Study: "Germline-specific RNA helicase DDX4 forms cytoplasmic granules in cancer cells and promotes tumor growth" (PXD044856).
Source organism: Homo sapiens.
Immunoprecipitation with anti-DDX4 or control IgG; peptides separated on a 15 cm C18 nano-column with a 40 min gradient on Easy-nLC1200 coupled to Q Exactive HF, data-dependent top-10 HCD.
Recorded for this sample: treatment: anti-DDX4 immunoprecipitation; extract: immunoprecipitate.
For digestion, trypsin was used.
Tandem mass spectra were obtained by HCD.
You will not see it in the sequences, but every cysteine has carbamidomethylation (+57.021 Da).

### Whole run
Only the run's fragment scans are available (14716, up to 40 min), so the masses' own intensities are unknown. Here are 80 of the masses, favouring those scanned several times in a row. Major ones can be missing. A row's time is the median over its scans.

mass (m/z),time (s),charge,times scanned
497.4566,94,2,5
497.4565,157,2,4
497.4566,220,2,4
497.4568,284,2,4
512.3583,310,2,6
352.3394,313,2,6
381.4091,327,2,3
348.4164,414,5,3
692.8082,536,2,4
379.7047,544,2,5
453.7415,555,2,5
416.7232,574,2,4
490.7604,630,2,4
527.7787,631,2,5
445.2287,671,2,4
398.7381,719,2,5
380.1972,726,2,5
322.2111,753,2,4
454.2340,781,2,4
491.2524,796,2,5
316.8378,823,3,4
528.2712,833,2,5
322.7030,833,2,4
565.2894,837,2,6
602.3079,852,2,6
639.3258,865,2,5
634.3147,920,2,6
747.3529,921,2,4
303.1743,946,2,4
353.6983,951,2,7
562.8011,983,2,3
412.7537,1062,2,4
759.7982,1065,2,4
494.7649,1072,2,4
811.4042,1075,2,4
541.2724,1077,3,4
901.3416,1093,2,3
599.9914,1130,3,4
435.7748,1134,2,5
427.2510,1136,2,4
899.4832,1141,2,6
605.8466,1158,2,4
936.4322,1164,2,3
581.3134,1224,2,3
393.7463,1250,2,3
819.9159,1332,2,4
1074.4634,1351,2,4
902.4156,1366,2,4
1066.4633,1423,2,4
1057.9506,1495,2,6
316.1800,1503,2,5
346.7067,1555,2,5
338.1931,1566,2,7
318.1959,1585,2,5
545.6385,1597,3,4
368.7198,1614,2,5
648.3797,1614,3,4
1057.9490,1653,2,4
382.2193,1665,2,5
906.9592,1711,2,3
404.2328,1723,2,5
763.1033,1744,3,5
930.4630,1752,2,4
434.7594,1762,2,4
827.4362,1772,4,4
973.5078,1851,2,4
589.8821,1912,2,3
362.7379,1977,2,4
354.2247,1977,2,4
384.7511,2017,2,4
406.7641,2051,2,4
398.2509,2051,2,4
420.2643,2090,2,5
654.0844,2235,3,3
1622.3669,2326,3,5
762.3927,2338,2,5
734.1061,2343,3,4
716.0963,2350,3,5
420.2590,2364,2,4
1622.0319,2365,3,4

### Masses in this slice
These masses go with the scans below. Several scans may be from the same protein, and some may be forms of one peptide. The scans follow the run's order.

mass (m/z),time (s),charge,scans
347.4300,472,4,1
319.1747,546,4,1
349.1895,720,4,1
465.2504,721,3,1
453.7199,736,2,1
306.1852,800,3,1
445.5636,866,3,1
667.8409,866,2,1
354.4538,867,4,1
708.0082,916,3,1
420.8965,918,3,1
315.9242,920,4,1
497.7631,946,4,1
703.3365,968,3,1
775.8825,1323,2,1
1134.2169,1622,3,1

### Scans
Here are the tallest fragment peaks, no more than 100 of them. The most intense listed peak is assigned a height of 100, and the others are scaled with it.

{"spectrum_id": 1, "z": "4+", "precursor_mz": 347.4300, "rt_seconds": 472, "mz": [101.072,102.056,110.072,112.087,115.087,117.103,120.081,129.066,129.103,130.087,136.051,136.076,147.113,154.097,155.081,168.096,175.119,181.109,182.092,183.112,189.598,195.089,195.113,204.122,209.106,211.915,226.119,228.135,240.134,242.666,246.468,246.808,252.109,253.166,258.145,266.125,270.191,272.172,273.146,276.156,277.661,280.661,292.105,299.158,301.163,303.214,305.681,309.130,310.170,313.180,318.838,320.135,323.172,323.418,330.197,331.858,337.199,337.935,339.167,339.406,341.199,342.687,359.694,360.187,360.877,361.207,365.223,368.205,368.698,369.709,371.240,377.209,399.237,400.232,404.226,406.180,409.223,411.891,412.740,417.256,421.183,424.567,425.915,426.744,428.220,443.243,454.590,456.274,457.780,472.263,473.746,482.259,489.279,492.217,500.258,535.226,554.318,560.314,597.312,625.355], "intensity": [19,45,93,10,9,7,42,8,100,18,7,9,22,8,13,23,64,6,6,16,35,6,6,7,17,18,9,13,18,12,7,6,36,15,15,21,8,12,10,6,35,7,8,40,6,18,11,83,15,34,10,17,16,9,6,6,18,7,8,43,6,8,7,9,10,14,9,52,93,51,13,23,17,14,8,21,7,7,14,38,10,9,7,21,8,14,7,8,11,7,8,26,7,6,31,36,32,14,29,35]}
Top candidate: [Carbamyl]-AHGPEVQAHNKR - more likely than not, 65%
Fragment annotation: y1 at 175.119, y2 at 303.214, y3 at 417.256, y4 at 554.318, y4++ at 277.661, y5 at 625.355, y5++ at 313.180, y6++ at 377.209, y7++ at 426.744, b2 at 252.109, b3 at 309.130, b4 at 406.180, b5 at 535.226, y3-NH3 at 400.232, y6-NH3++ at 368.698, y8-H2O++ at 482.259, internal HGPE at 421.183, immonium Q at 101.072, immonium E at 102.056, immonium H at 110.072, immonium R-NH3 at 112.087

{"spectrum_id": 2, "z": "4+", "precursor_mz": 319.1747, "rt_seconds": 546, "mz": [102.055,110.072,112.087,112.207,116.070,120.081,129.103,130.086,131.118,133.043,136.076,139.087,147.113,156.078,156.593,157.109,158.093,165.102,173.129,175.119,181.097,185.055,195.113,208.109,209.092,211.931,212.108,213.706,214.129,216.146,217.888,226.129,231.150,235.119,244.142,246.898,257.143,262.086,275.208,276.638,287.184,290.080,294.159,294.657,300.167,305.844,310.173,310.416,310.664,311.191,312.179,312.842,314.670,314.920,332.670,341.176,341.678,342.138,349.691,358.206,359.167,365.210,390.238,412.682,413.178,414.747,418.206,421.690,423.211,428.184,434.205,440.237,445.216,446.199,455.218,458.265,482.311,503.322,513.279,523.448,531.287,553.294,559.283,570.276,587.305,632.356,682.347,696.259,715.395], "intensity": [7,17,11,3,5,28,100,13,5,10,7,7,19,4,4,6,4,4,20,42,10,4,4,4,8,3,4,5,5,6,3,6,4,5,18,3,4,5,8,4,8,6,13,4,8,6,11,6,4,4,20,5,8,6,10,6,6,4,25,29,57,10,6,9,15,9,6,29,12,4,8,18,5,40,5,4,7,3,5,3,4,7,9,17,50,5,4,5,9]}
Top candidate: RSDSIKFQHR - almost certain, 99%
Fragment annotation: y1 at 175.119, y2 at 312.179, y2++ at 156.593, y3 at 440.237, y4 at 587.305, y4++ at 294.159, y5 at 715.395, y5++ at 358.206, y6++ at 414.747, y7++ at 458.265, y7+++ at 305.844, b2 at 244.142, b3 at 359.167, b4 at 446.199, b5 at 559.283, y1-H2O at 157.109, y1-NH3 at 158.093, y3-NH3 at 423.211, y3-NH3++ at 212.108, y4-NH3 at 570.276, y5-NH3++ at 349.691, b2-H2O at 226.129, b3-NH3 at 342.138, b4-H2O at 428.184, a2 at 216.146, a4 at 418.206, a5 at 531.287, parent-H2O++++ at 314.670, parent-NH3++++ at 314.920, immonium H at 110.072, immonium R-NH3 at 112.087, immonium F at 120.081

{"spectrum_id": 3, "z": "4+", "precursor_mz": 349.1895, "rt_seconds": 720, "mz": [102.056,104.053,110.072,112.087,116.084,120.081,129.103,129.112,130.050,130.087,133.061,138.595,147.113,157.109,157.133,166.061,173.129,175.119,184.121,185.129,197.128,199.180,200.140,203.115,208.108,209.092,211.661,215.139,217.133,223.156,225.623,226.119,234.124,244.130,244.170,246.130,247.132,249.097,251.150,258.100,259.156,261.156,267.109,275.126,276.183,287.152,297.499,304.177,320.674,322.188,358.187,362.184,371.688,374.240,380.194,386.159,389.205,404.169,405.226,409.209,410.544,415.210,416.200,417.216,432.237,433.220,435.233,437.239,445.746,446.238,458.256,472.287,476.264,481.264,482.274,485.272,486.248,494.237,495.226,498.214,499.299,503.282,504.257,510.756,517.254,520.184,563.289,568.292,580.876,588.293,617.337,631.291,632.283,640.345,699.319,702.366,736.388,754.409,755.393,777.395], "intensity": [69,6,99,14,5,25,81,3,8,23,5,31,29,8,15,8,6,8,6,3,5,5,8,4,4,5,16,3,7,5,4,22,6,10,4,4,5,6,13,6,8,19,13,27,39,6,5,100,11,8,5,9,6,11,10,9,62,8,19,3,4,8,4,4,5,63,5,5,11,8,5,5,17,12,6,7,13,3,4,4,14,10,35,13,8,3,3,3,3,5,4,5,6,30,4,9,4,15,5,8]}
Top candidate: RFEAIHHELNK - almost certain, 99%
Fragment annotation: y1 at 147.113, y2 at 261.156, y3 at 374.240, y4 at 503.282, y5 at 640.345, y5++ at 320.674, y6 at 777.395, y6++ at 389.205, y7++ at 445.746, y7+++ at 297.499, y8++ at 481.264, b2 at 304.177, b3 at 433.220, b4 at 504.257, b5 at 617.337, b7++ at 446.238, b8++ at 510.756, y1-H2O at 129.103, y1-NH3 at 130.087, y2-NH3 at 244.130, y4-H2O at 485.272, y6-H2O++ at 380.194, b2-NH3 at 287.152, b3-H2O at 415.210, b3-H2O++ at 208.108, b4-H2O at 486.248, b6-H2O at 736.388, a1 at 129.112, a2 at 276.183, a3 at 405.226, a4 at 476.264, internal AI-CO at 157.133, internal AI at 185.129, internal IH-CO at 223.156, internal HH-CO at 247.132, internal HE-H2O at 249.097, internal IH at 251.150, internal HE at 267.109, internal HH at 275.126, internal AIH at 322.188, internal HHE-H2O at 386.159, internal HHE at 404.169, internal HELN at 494.237, internal IHHE at 517.254, immonium E at 102.056, immonium H at 110.072, immonium R-NH3 at 112.087, immonium F at 120.081

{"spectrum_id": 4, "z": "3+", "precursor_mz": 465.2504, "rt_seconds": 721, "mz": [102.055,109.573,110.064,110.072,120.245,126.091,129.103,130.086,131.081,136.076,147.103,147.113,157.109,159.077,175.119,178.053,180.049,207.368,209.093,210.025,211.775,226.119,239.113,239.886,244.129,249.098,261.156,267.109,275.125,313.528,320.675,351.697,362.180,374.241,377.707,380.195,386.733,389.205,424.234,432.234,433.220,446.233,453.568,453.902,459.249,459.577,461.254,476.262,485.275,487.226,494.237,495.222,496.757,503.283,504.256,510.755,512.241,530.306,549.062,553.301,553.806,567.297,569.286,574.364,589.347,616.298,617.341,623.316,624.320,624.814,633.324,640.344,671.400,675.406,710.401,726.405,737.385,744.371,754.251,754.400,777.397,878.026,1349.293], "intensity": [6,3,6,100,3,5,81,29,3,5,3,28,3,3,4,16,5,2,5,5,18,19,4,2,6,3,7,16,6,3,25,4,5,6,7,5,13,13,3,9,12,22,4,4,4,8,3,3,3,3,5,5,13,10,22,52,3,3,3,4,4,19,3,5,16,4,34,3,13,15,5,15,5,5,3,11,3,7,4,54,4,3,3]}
The same neutral mass as scan 3, in a different charge state and at about the same time. Shared peaks include that scan's y1, y2, y3, y4, y5, y5++, y6 and y6++.
Top candidate: RFEAIHHELNK - almost certain, 99%
Fragment annotation: y1 at 147.113, y2 at 261.156, y2++ at 131.081, y3 at 374.241, y4 at 503.283, y5 at 640.344, y5++ at 320.675, y6 at 777.397, y6++ at 389.205, b3 at 433.220, b4 at 504.256, b5 at 617.341, b6 at 754.400, b6++ at 377.707, b7++ at 446.233, b8++ at 510.755, b9++ at 567.297, b10++ at 624.320, y1-H2O at 129.103, y1-NH3 at 130.086, y2-NH3 at 244.129, y4-H2O at 485.275, y5-NH3 at 623.316, y6-H2O++ at 380.195, b4-NH3 at 487.226, a4 at 476.262, a5 at 589.347, a6 at 726.405, parent-H2O+++ at 459.249, parent-NH3+++ at 459.577, internal HE-CO at 239.113, internal HE-H2O at 249.098, internal HE at 267.109, internal HH at 275.125, internal HELN at 494.237, immonium E at 102.055, immonium H at 110.072

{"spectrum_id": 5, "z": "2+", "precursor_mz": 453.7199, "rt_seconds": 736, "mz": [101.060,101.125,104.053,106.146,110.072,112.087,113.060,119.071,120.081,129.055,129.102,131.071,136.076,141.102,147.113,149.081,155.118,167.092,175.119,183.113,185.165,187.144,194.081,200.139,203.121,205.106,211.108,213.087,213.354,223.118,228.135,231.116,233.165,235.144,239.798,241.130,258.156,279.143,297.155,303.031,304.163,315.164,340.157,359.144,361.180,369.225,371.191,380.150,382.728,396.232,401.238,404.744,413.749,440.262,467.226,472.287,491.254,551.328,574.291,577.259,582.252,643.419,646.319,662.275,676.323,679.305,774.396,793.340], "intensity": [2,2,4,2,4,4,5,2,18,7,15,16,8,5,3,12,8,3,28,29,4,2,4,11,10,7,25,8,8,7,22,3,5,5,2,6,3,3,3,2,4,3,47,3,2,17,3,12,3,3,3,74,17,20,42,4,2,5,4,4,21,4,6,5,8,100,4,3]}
Top candidate: LNPDYER - almost certain, 99%
Fragment annotation: y1 at 175.119, y2 at 304.163, y3 at 467.226, y4 at 582.252, y5 at 679.305, y5++ at 340.157, b2 at 228.135, y5-NH3 at 662.275, b2-NH3 at 211.108, a2 at 200.139, internal PD at 213.087, immonium R-NH3 at 112.087, immonium Y at 136.076

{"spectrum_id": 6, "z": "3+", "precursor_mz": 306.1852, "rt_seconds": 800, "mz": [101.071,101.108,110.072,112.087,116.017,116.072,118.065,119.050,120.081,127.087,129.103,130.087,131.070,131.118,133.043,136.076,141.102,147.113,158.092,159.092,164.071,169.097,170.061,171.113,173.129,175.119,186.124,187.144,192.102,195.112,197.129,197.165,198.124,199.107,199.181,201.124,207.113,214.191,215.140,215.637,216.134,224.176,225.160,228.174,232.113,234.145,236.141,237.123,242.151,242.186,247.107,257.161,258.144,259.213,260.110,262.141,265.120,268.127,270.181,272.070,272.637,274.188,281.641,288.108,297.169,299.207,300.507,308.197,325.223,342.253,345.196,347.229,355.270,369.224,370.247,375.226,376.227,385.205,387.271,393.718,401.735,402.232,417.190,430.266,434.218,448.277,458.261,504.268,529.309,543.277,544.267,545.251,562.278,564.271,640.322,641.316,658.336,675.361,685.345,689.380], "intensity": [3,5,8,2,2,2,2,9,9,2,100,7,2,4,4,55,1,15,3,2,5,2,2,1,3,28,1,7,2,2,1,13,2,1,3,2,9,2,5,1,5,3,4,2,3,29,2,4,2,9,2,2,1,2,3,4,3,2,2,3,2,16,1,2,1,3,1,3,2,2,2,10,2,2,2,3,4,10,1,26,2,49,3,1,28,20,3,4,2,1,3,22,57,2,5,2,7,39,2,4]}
Top candidate: LKIQCVR - almost certain, 99%
Fragment annotation: y1 at 175.119, y2 at 274.188, y3 at 434.218, y4 at 562.278, y4++ at 281.641, y5 at 675.361, y6++ at 402.232, b2 at 242.186, b3 at 355.270, y1-NH3 at 158.092, y2-NH3 at 257.161, y3-NH3 at 417.190, y4-H2O at 544.267, y4-NH3 at 545.251, y5-NH3 at 658.336, y6-NH3++ at 393.718, b2-H2O at 224.176, b2-NH3 at 225.160, a2 at 214.191, parent-NH3+++ at 300.507, internal KIQ at 370.247, immonium Q at 101.071, immonium K at 101.108, immonium R-NH3 at 112.087, immonium C(cam) at 133.043

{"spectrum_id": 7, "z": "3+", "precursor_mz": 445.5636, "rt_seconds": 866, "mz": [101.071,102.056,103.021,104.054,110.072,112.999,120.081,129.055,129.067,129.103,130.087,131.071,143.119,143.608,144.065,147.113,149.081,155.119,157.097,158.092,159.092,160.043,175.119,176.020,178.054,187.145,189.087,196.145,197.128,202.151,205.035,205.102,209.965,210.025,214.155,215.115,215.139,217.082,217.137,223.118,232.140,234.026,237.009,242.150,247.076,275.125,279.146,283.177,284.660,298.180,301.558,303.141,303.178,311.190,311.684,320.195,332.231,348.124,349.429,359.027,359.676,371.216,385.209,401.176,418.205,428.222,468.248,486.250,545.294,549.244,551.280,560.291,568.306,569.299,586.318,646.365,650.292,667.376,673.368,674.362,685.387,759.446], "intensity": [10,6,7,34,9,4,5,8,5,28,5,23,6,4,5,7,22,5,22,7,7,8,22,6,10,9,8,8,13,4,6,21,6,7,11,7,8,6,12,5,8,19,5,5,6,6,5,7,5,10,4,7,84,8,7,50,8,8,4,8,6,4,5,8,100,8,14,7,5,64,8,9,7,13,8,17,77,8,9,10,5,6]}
Top candidate: QIKDTVTMDAGR - almost certain, 99%
Fragment annotation: y1 at 175.119, y2 at 232.140, y3 at 303.178, y4 at 418.205, y5 at 549.244, y5++ at 275.125, y6 at 650.292, b2 at 242.150, b5 at 586.318, b6 at 685.387, y1-NH3 at 158.092, y2-NH3 at 215.115, y4-NH3 at 401.176, b4-NH3 at 468.248, b5-H2O at 568.306, b5-H2O++ at 284.660, b6-H2O at 667.376, b7-NH3++ at 385.209, a1 at 101.071, a2 at 214.155, internal AG at 129.067, internal DT-CO at 189.087, internal DT at 217.082, internal MD at 247.076, internal TMD at 348.124, immonium M at 104.054

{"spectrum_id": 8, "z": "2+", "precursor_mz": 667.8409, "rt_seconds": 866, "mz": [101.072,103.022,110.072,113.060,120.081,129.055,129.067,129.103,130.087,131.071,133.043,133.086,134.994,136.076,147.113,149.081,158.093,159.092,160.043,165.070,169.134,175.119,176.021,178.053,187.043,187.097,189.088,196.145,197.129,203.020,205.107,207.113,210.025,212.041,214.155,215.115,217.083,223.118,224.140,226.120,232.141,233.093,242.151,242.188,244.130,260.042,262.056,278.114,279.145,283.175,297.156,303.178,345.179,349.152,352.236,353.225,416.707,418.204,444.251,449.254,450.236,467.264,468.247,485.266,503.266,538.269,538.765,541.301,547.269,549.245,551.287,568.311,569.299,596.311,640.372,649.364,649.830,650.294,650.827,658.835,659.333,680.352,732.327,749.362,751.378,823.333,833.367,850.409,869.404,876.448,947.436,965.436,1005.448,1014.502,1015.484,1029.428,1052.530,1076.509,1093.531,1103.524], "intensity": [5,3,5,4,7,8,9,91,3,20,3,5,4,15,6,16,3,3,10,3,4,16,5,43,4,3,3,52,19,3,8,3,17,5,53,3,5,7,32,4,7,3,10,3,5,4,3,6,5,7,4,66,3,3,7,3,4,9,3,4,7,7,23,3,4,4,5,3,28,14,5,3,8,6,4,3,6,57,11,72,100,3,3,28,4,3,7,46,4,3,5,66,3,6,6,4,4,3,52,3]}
Same neutral mass as scan 7, in a different charge state and at about the same time. Recurring here: scan 7's b2, y1, y2, y3, y4, y5 and y6.
Top candidate: QIKDTVTMDAGR - almost certain, 99%
Fragment annotation: y1 at 175.119, y2 at 232.141, y3 at 303.178, y4 at 418.204, y5 at 549.245, y6 at 650.294, y7 at 749.362, y8 at 850.409, y9 at 965.436, y10 at 1093.531, y10++ at 547.269, b2 at 242.151, y1-NH3 at 158.093, y2-NH3 at 215.115, y8-H2O++ at 416.707, y10-NH3 at 1076.509, y10-H2O++ at 538.269, b2-H2O at 224.140, b3-H2O at 352.236, b4-H2O at 467.264, b4-NH3 at 468.247, b5-H2O at 568.311, b5-NH3 at 569.299, b8-H2O++ at 450.236, b9-H2O at 1014.502, b9-NH3 at 1015.484, a1 at 101.072, a2 at 214.155, parent-H2O++ at 658.835, parent-NH3++ at 659.333, internal AG at 129.067, internal DT-CO at 189.088, internal DT at 217.083, internal IK at 242.188, internal KD at 244.130, internal KDT at 345.179

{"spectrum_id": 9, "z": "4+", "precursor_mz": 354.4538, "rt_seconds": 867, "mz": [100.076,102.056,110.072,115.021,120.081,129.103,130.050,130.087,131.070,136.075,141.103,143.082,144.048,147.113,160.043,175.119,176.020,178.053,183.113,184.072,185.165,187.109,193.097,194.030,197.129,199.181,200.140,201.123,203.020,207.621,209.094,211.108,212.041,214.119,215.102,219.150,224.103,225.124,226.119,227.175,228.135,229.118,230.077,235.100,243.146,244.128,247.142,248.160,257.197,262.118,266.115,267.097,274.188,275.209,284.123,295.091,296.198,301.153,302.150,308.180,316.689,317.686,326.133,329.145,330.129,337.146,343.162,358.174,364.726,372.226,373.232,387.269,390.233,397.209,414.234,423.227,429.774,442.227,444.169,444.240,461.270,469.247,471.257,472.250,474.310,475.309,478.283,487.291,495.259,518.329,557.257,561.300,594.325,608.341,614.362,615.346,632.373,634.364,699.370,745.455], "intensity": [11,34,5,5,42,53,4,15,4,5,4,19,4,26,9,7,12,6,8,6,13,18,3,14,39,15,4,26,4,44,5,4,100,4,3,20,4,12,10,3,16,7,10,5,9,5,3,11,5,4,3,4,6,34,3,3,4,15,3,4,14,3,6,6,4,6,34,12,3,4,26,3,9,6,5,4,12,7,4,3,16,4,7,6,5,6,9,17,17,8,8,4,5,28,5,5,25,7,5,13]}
Top candidate: INDVDLINKDKK - almost certain, 99%
Fragment annotation: y1 at 147.113, y2 at 275.209, y3 at 390.233, y4 at 518.329, y5 at 632.373, y5++ at 316.689, y6 at 745.455, y6++ at 373.232, y7++ at 429.774, y8++ at 487.291, y10++ at 594.325, b2 at 228.135, b3 at 343.162, b4 at 442.227, b5 at 557.257, y1-H2O at 129.103, y1-NH3 at 130.087, y2-H2O at 257.197, y3-H2O at 372.226, y3-NH3++ at 187.109, y5-H2O at 614.362, y5-NH3 at 615.346, y5-NH3++ at 308.180, y6-NH3++ at 364.726, y8-H2O++ at 478.283, b2-NH3 at 211.108, b3-NH3 at 326.133, a2 at 200.140, a4 at 414.234, internal NDV at 329.145, internal DVD at 330.129, internal NKD at 358.174, internal INKD at 471.257

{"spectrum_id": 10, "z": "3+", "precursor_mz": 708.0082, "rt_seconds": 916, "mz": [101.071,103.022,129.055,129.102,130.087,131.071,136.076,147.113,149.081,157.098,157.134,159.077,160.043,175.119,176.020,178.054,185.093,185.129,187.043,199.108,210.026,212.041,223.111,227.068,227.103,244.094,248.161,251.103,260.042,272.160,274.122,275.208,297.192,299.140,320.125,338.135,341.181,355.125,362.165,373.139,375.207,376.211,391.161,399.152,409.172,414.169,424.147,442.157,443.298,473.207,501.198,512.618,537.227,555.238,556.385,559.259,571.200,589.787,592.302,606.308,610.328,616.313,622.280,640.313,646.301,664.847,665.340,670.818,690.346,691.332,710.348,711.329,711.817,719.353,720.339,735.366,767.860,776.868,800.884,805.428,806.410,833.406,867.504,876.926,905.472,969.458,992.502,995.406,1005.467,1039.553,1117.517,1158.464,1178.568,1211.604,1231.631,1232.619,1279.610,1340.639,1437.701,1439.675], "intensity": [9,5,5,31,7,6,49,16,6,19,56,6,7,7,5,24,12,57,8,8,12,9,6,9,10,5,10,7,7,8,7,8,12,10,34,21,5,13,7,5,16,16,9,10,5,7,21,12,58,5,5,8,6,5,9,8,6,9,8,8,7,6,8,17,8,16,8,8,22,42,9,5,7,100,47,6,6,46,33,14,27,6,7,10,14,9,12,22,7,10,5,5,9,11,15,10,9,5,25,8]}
Top candidate: IASSYYPEGDGDSSHLPAKK - almost certain, 99%
Fragment annotation: y1 at 147.113, y2 at 275.208, y4 at 443.298, y5 at 556.385, y8 at 867.504, y10 at 1039.553, y12 at 1211.604, y12++ at 606.308, y13 at 1340.639, y14 at 1437.701, y14++ at 719.353, y15++ at 800.884, y18++ at 969.458, b2 at 185.129, b3 at 272.160, y1-H2O at 129.102, y1-NH3 at 130.087, y14-H2O++ at 710.348, b4-H2O at 341.181, a2 at 157.134, internal PAK at 297.192, internal SSY-H2O at 320.125, internal SSY at 338.135, internal PEGD at 399.152, internal ASSY at 409.172, internal SYY at 414.169, internal SSYY at 501.198, internal PEGDGD at 571.200, immonium Y at 136.076

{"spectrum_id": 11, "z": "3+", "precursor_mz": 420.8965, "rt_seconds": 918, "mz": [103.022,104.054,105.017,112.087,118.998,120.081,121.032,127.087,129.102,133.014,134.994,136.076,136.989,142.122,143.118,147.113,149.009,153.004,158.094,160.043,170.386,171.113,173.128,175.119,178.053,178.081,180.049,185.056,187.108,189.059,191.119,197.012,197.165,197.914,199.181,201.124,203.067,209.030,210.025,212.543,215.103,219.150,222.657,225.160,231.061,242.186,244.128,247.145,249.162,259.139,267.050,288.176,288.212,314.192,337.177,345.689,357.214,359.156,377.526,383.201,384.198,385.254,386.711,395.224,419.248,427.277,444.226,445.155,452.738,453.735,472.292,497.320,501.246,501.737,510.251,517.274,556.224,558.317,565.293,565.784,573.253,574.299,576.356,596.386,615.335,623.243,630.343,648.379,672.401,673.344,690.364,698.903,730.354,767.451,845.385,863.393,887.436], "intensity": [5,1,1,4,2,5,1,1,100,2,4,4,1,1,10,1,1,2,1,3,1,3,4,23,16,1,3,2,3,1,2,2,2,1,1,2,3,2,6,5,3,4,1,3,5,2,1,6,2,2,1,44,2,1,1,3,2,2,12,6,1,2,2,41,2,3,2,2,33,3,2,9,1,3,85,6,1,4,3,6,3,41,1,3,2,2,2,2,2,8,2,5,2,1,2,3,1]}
Top candidate: LKDDVDMLRR - almost certain, 99%
Fragment annotation: y1 at 175.119, y3++ at 222.657, y4++ at 288.176, y5++ at 345.689, y6++ at 395.224, y7++ at 452.738, y8++ at 510.251, y9++ at 574.299, y9+++ at 383.201, b2 at 242.186, b3 at 357.214, y1-NH3 at 158.094, y2-NH3 at 314.192, y3-NH3 at 427.277, y4-NH3 at 558.317, y5-NH3 at 673.344, y5-NH3++ at 337.177, y6-NH3++ at 386.711, y7-NH3 at 887.436, y7-NH3++ at 444.226, y8-H2O++ at 501.246, y8-NH3++ at 501.737, y9-H2O++ at 565.293, y9-NH3++ at 565.784, b2-NH3 at 225.160, internal DV-CO at 187.108, internal DD-CO at 203.067, internal DV at 215.103, internal DD at 231.061, internal KD at 244.128, internal KDD at 359.156, internal DDVD at 445.155, immonium M at 104.054, immonium R-NH3 at 112.087

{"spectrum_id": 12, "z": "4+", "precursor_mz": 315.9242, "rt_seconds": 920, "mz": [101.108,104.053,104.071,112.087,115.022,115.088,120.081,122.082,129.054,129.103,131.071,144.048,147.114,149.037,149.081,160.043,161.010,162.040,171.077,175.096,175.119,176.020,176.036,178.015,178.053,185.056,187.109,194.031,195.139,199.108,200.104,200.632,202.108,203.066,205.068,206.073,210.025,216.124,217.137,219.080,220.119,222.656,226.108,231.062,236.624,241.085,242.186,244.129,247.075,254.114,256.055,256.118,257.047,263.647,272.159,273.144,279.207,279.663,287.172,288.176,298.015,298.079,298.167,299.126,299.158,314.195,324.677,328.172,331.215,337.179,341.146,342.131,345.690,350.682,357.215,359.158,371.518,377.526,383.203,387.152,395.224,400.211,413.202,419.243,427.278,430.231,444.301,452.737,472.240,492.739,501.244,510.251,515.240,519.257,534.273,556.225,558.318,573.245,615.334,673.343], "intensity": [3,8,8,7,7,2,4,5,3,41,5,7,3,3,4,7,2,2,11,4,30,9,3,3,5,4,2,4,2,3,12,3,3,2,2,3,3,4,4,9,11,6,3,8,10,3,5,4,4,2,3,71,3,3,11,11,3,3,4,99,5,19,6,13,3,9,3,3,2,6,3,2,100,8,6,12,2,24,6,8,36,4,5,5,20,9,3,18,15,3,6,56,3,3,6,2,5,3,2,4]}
The same neutral mass as scan 11, in a different charge state and at about the same time. Recurring here: scan 11's y1, y3++, y4++, y5++, y6++, y7++, y8++ and y9+++.
Top candidate: LKDDVDMLRR - almost certain, 99%
Fragment annotation: y1 at 175.119, y3 at 444.301, y3++ at 222.656, y4++ at 288.176, y5++ at 345.690, y6++ at 395.224, y7++ at 452.737, y8++ at 510.251, y9+++ at 383.203, b2 at 242.186, b3 at 357.215, b4 at 472.240, b4++ at 236.624, y2-NH3 at 314.195, y3-NH3 at 427.278, y4-NH3 at 558.318, y4-NH3++ at 279.663, y5-NH3 at 673.343, y5-NH3++ at 337.179, y8-H2O++ at 501.244, internal DD-CO at 203.066, internal DM-CO at 219.080, internal DD at 231.062, internal KD at 244.129, internal DM at 247.075, internal KDD at 359.158, immonium K at 101.108, immonium M at 104.053, immonium R-NH3 at 112.087

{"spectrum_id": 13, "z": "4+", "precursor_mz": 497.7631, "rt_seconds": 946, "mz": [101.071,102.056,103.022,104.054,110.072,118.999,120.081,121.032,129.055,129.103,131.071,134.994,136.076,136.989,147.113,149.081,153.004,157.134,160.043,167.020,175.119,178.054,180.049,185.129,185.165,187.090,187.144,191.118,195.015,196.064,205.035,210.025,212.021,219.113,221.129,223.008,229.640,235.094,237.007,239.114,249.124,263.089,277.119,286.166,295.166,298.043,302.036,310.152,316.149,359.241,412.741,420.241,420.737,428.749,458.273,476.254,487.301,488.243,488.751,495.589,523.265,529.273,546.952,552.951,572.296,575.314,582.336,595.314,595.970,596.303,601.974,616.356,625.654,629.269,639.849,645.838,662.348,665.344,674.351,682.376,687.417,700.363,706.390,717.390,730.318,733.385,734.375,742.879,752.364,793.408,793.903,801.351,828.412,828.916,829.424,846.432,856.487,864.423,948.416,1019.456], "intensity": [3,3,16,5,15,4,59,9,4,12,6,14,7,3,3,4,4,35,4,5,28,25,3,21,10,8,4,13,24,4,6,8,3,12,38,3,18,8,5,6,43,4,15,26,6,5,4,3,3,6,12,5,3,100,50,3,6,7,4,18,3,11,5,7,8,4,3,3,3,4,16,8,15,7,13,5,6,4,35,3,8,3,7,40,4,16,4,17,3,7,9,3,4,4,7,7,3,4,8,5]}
Top candidate: LAFATHGTAFDKRPYHR - almost certain, 99%
Fragment annotation: y1 at 175.119, y4 at 572.296, y6 at 856.487, y6++ at 428.749, y6+++ at 286.166, y9++ at 595.314, y10++ at 645.838, y11++ at 674.351, y12++ at 742.879, y12+++ at 495.589, y13++ at 793.408, y13+++ at 529.273, y14++ at 828.916, y14+++ at 552.951, y15+++ at 601.974, y16+++ at 625.654, b2 at 185.129, y11-H2O++ at 665.344, b13-NH3++ at 700.363, a2 at 157.134, internal AF-CO at 191.118, internal AF at 219.113, internal TH at 239.114, internal ATH at 310.152, immonium H at 110.072, immonium F at 120.081, immonium Y at 136.076, y13++ isotope at 793.903, y14++ isotope at 829.424

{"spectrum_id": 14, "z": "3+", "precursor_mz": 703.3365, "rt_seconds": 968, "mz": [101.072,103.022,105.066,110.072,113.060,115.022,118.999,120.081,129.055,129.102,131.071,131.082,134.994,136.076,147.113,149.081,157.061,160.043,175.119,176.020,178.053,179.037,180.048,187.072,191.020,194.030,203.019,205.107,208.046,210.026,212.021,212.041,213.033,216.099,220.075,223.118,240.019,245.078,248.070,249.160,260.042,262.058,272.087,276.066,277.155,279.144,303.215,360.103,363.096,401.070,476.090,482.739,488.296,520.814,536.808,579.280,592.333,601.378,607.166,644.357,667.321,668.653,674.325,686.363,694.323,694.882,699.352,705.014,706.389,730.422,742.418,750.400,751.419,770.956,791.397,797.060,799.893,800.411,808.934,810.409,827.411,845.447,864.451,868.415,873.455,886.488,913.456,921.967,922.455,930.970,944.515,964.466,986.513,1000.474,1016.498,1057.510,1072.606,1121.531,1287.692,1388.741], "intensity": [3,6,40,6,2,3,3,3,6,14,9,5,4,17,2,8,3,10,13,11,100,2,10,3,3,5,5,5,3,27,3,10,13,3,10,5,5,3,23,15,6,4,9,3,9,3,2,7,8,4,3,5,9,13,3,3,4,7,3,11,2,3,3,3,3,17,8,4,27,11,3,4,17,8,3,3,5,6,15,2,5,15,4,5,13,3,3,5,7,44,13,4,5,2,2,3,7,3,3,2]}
Top candidate: SCDEDLTSQKVDELGQKR - almost certain, 99%
Fragment annotation: y1 at 175.119, y2 at 303.215, y4 at 488.296, y5 at 601.378, y6 at 730.422, y7 at 845.447, y8 at 944.515, y9 at 1072.606, y9++ at 536.808, y11 at 1287.692, y11++ at 644.357, y12 at 1388.741, y12++ at 694.882, y13++ at 751.419, y14++ at 808.934, y15++ at 873.455, y16++ at 930.970, y17+++ at 674.325, b2 at 248.070, b3 at 363.096, b5 at 607.166, y12-NH3++ at 686.363, y13-H2O++ at 742.418, y14-NH3++ at 800.411, y15-H2O++ at 864.451, y16-H2O++ at 921.967, y16-NH3++ at 922.455, a2 at 220.075, internal DED at 360.103, immonium Q at 101.072

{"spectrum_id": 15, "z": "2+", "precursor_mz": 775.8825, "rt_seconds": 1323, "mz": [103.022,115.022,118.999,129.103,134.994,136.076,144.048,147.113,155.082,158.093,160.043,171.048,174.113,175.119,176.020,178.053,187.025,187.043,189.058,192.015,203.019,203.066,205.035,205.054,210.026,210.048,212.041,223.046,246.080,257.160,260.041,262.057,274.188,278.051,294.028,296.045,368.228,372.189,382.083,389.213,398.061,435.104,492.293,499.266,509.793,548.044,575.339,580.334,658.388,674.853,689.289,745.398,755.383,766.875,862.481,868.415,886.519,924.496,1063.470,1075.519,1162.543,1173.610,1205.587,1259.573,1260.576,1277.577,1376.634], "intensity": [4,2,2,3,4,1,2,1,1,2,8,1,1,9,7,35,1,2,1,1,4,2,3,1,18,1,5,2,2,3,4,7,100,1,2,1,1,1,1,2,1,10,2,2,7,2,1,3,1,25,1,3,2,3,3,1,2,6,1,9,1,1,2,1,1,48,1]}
Top candidate: SDASGDRGFGLVDVR - almost certain, 99%
Fragment annotation: y1 at 175.119, y2 at 274.188, y3 at 389.213, y6 at 658.388, y8 at 862.481, y9++ at 509.793, y13++ at 674.853, b2 at 203.066, b7 at 689.289, b11 at 1063.470, b12 at 1162.543, b13 at 1277.577, b14 at 1376.634, y1-NH3 at 158.093, y2-NH3 at 257.160, y3-NH3 at 372.189, y11-NH3 at 1173.610, b13-H2O at 1259.573, parent-H2O++ at 766.875, b13-H2O isotope at 1260.576

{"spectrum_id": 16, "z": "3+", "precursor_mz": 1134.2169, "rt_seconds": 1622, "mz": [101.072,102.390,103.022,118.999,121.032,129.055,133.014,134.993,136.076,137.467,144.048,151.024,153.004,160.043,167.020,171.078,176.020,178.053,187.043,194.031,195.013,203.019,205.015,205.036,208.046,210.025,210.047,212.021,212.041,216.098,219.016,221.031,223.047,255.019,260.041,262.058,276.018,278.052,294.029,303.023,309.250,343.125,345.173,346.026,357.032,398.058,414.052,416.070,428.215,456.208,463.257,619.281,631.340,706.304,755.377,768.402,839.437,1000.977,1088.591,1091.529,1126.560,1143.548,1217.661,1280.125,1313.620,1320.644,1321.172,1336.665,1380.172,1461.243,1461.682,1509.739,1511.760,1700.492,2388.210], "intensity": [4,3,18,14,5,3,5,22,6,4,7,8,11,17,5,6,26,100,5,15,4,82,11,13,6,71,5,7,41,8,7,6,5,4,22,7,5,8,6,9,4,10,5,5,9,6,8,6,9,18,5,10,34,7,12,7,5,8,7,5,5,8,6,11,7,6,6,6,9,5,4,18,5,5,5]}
Top candidate: no peptide assigned

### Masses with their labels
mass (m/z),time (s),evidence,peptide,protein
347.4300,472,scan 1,[Carbamyl]-AHGPEVQAHNKR (uncertain),"DLG5, if the peptide is right"
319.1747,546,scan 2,RSDSIKFQHR,DLG5
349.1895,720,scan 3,RFEAIHHELNK,DLG5
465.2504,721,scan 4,RFEAIHHELNK,DLG5
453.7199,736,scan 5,LNPDYER,DLG5
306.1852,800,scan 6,LKIQCVR,DLG5
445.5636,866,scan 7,QIKDTVTMDAGR,DLG5
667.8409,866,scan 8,QIKDTVTMDAGR,DLG5
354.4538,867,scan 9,INDVDLINKDKK,DLG5
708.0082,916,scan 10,IASSYYPEGDGDSSHLPAKK,DLG5
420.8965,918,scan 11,LKDDVDMLRR,DLG5
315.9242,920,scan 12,LKDDVDMLRR,DLG5
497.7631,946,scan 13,LAFATHGTAFDKRPYHR,DLG5
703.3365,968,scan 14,SCDEDLTSQKVDELGQKR,DLG5
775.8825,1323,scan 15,SDASGDRGFGLVDVR,DLG5
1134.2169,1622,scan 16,not assigned,-

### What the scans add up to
- Scans 2, 3, 4, 5, 6, 7, 8, 9, 10, 11, 12, 13, 14 and 15: 11 peptides of Disks large homolog 5 (DLG5, Q8TDM6). These scans cover residues 167-197, 240-249, 375-385, 479-490, 678-689, 897-911, 1018-1027 and 1073-1110 of its 1919 residues. Scan 1 may belong here too.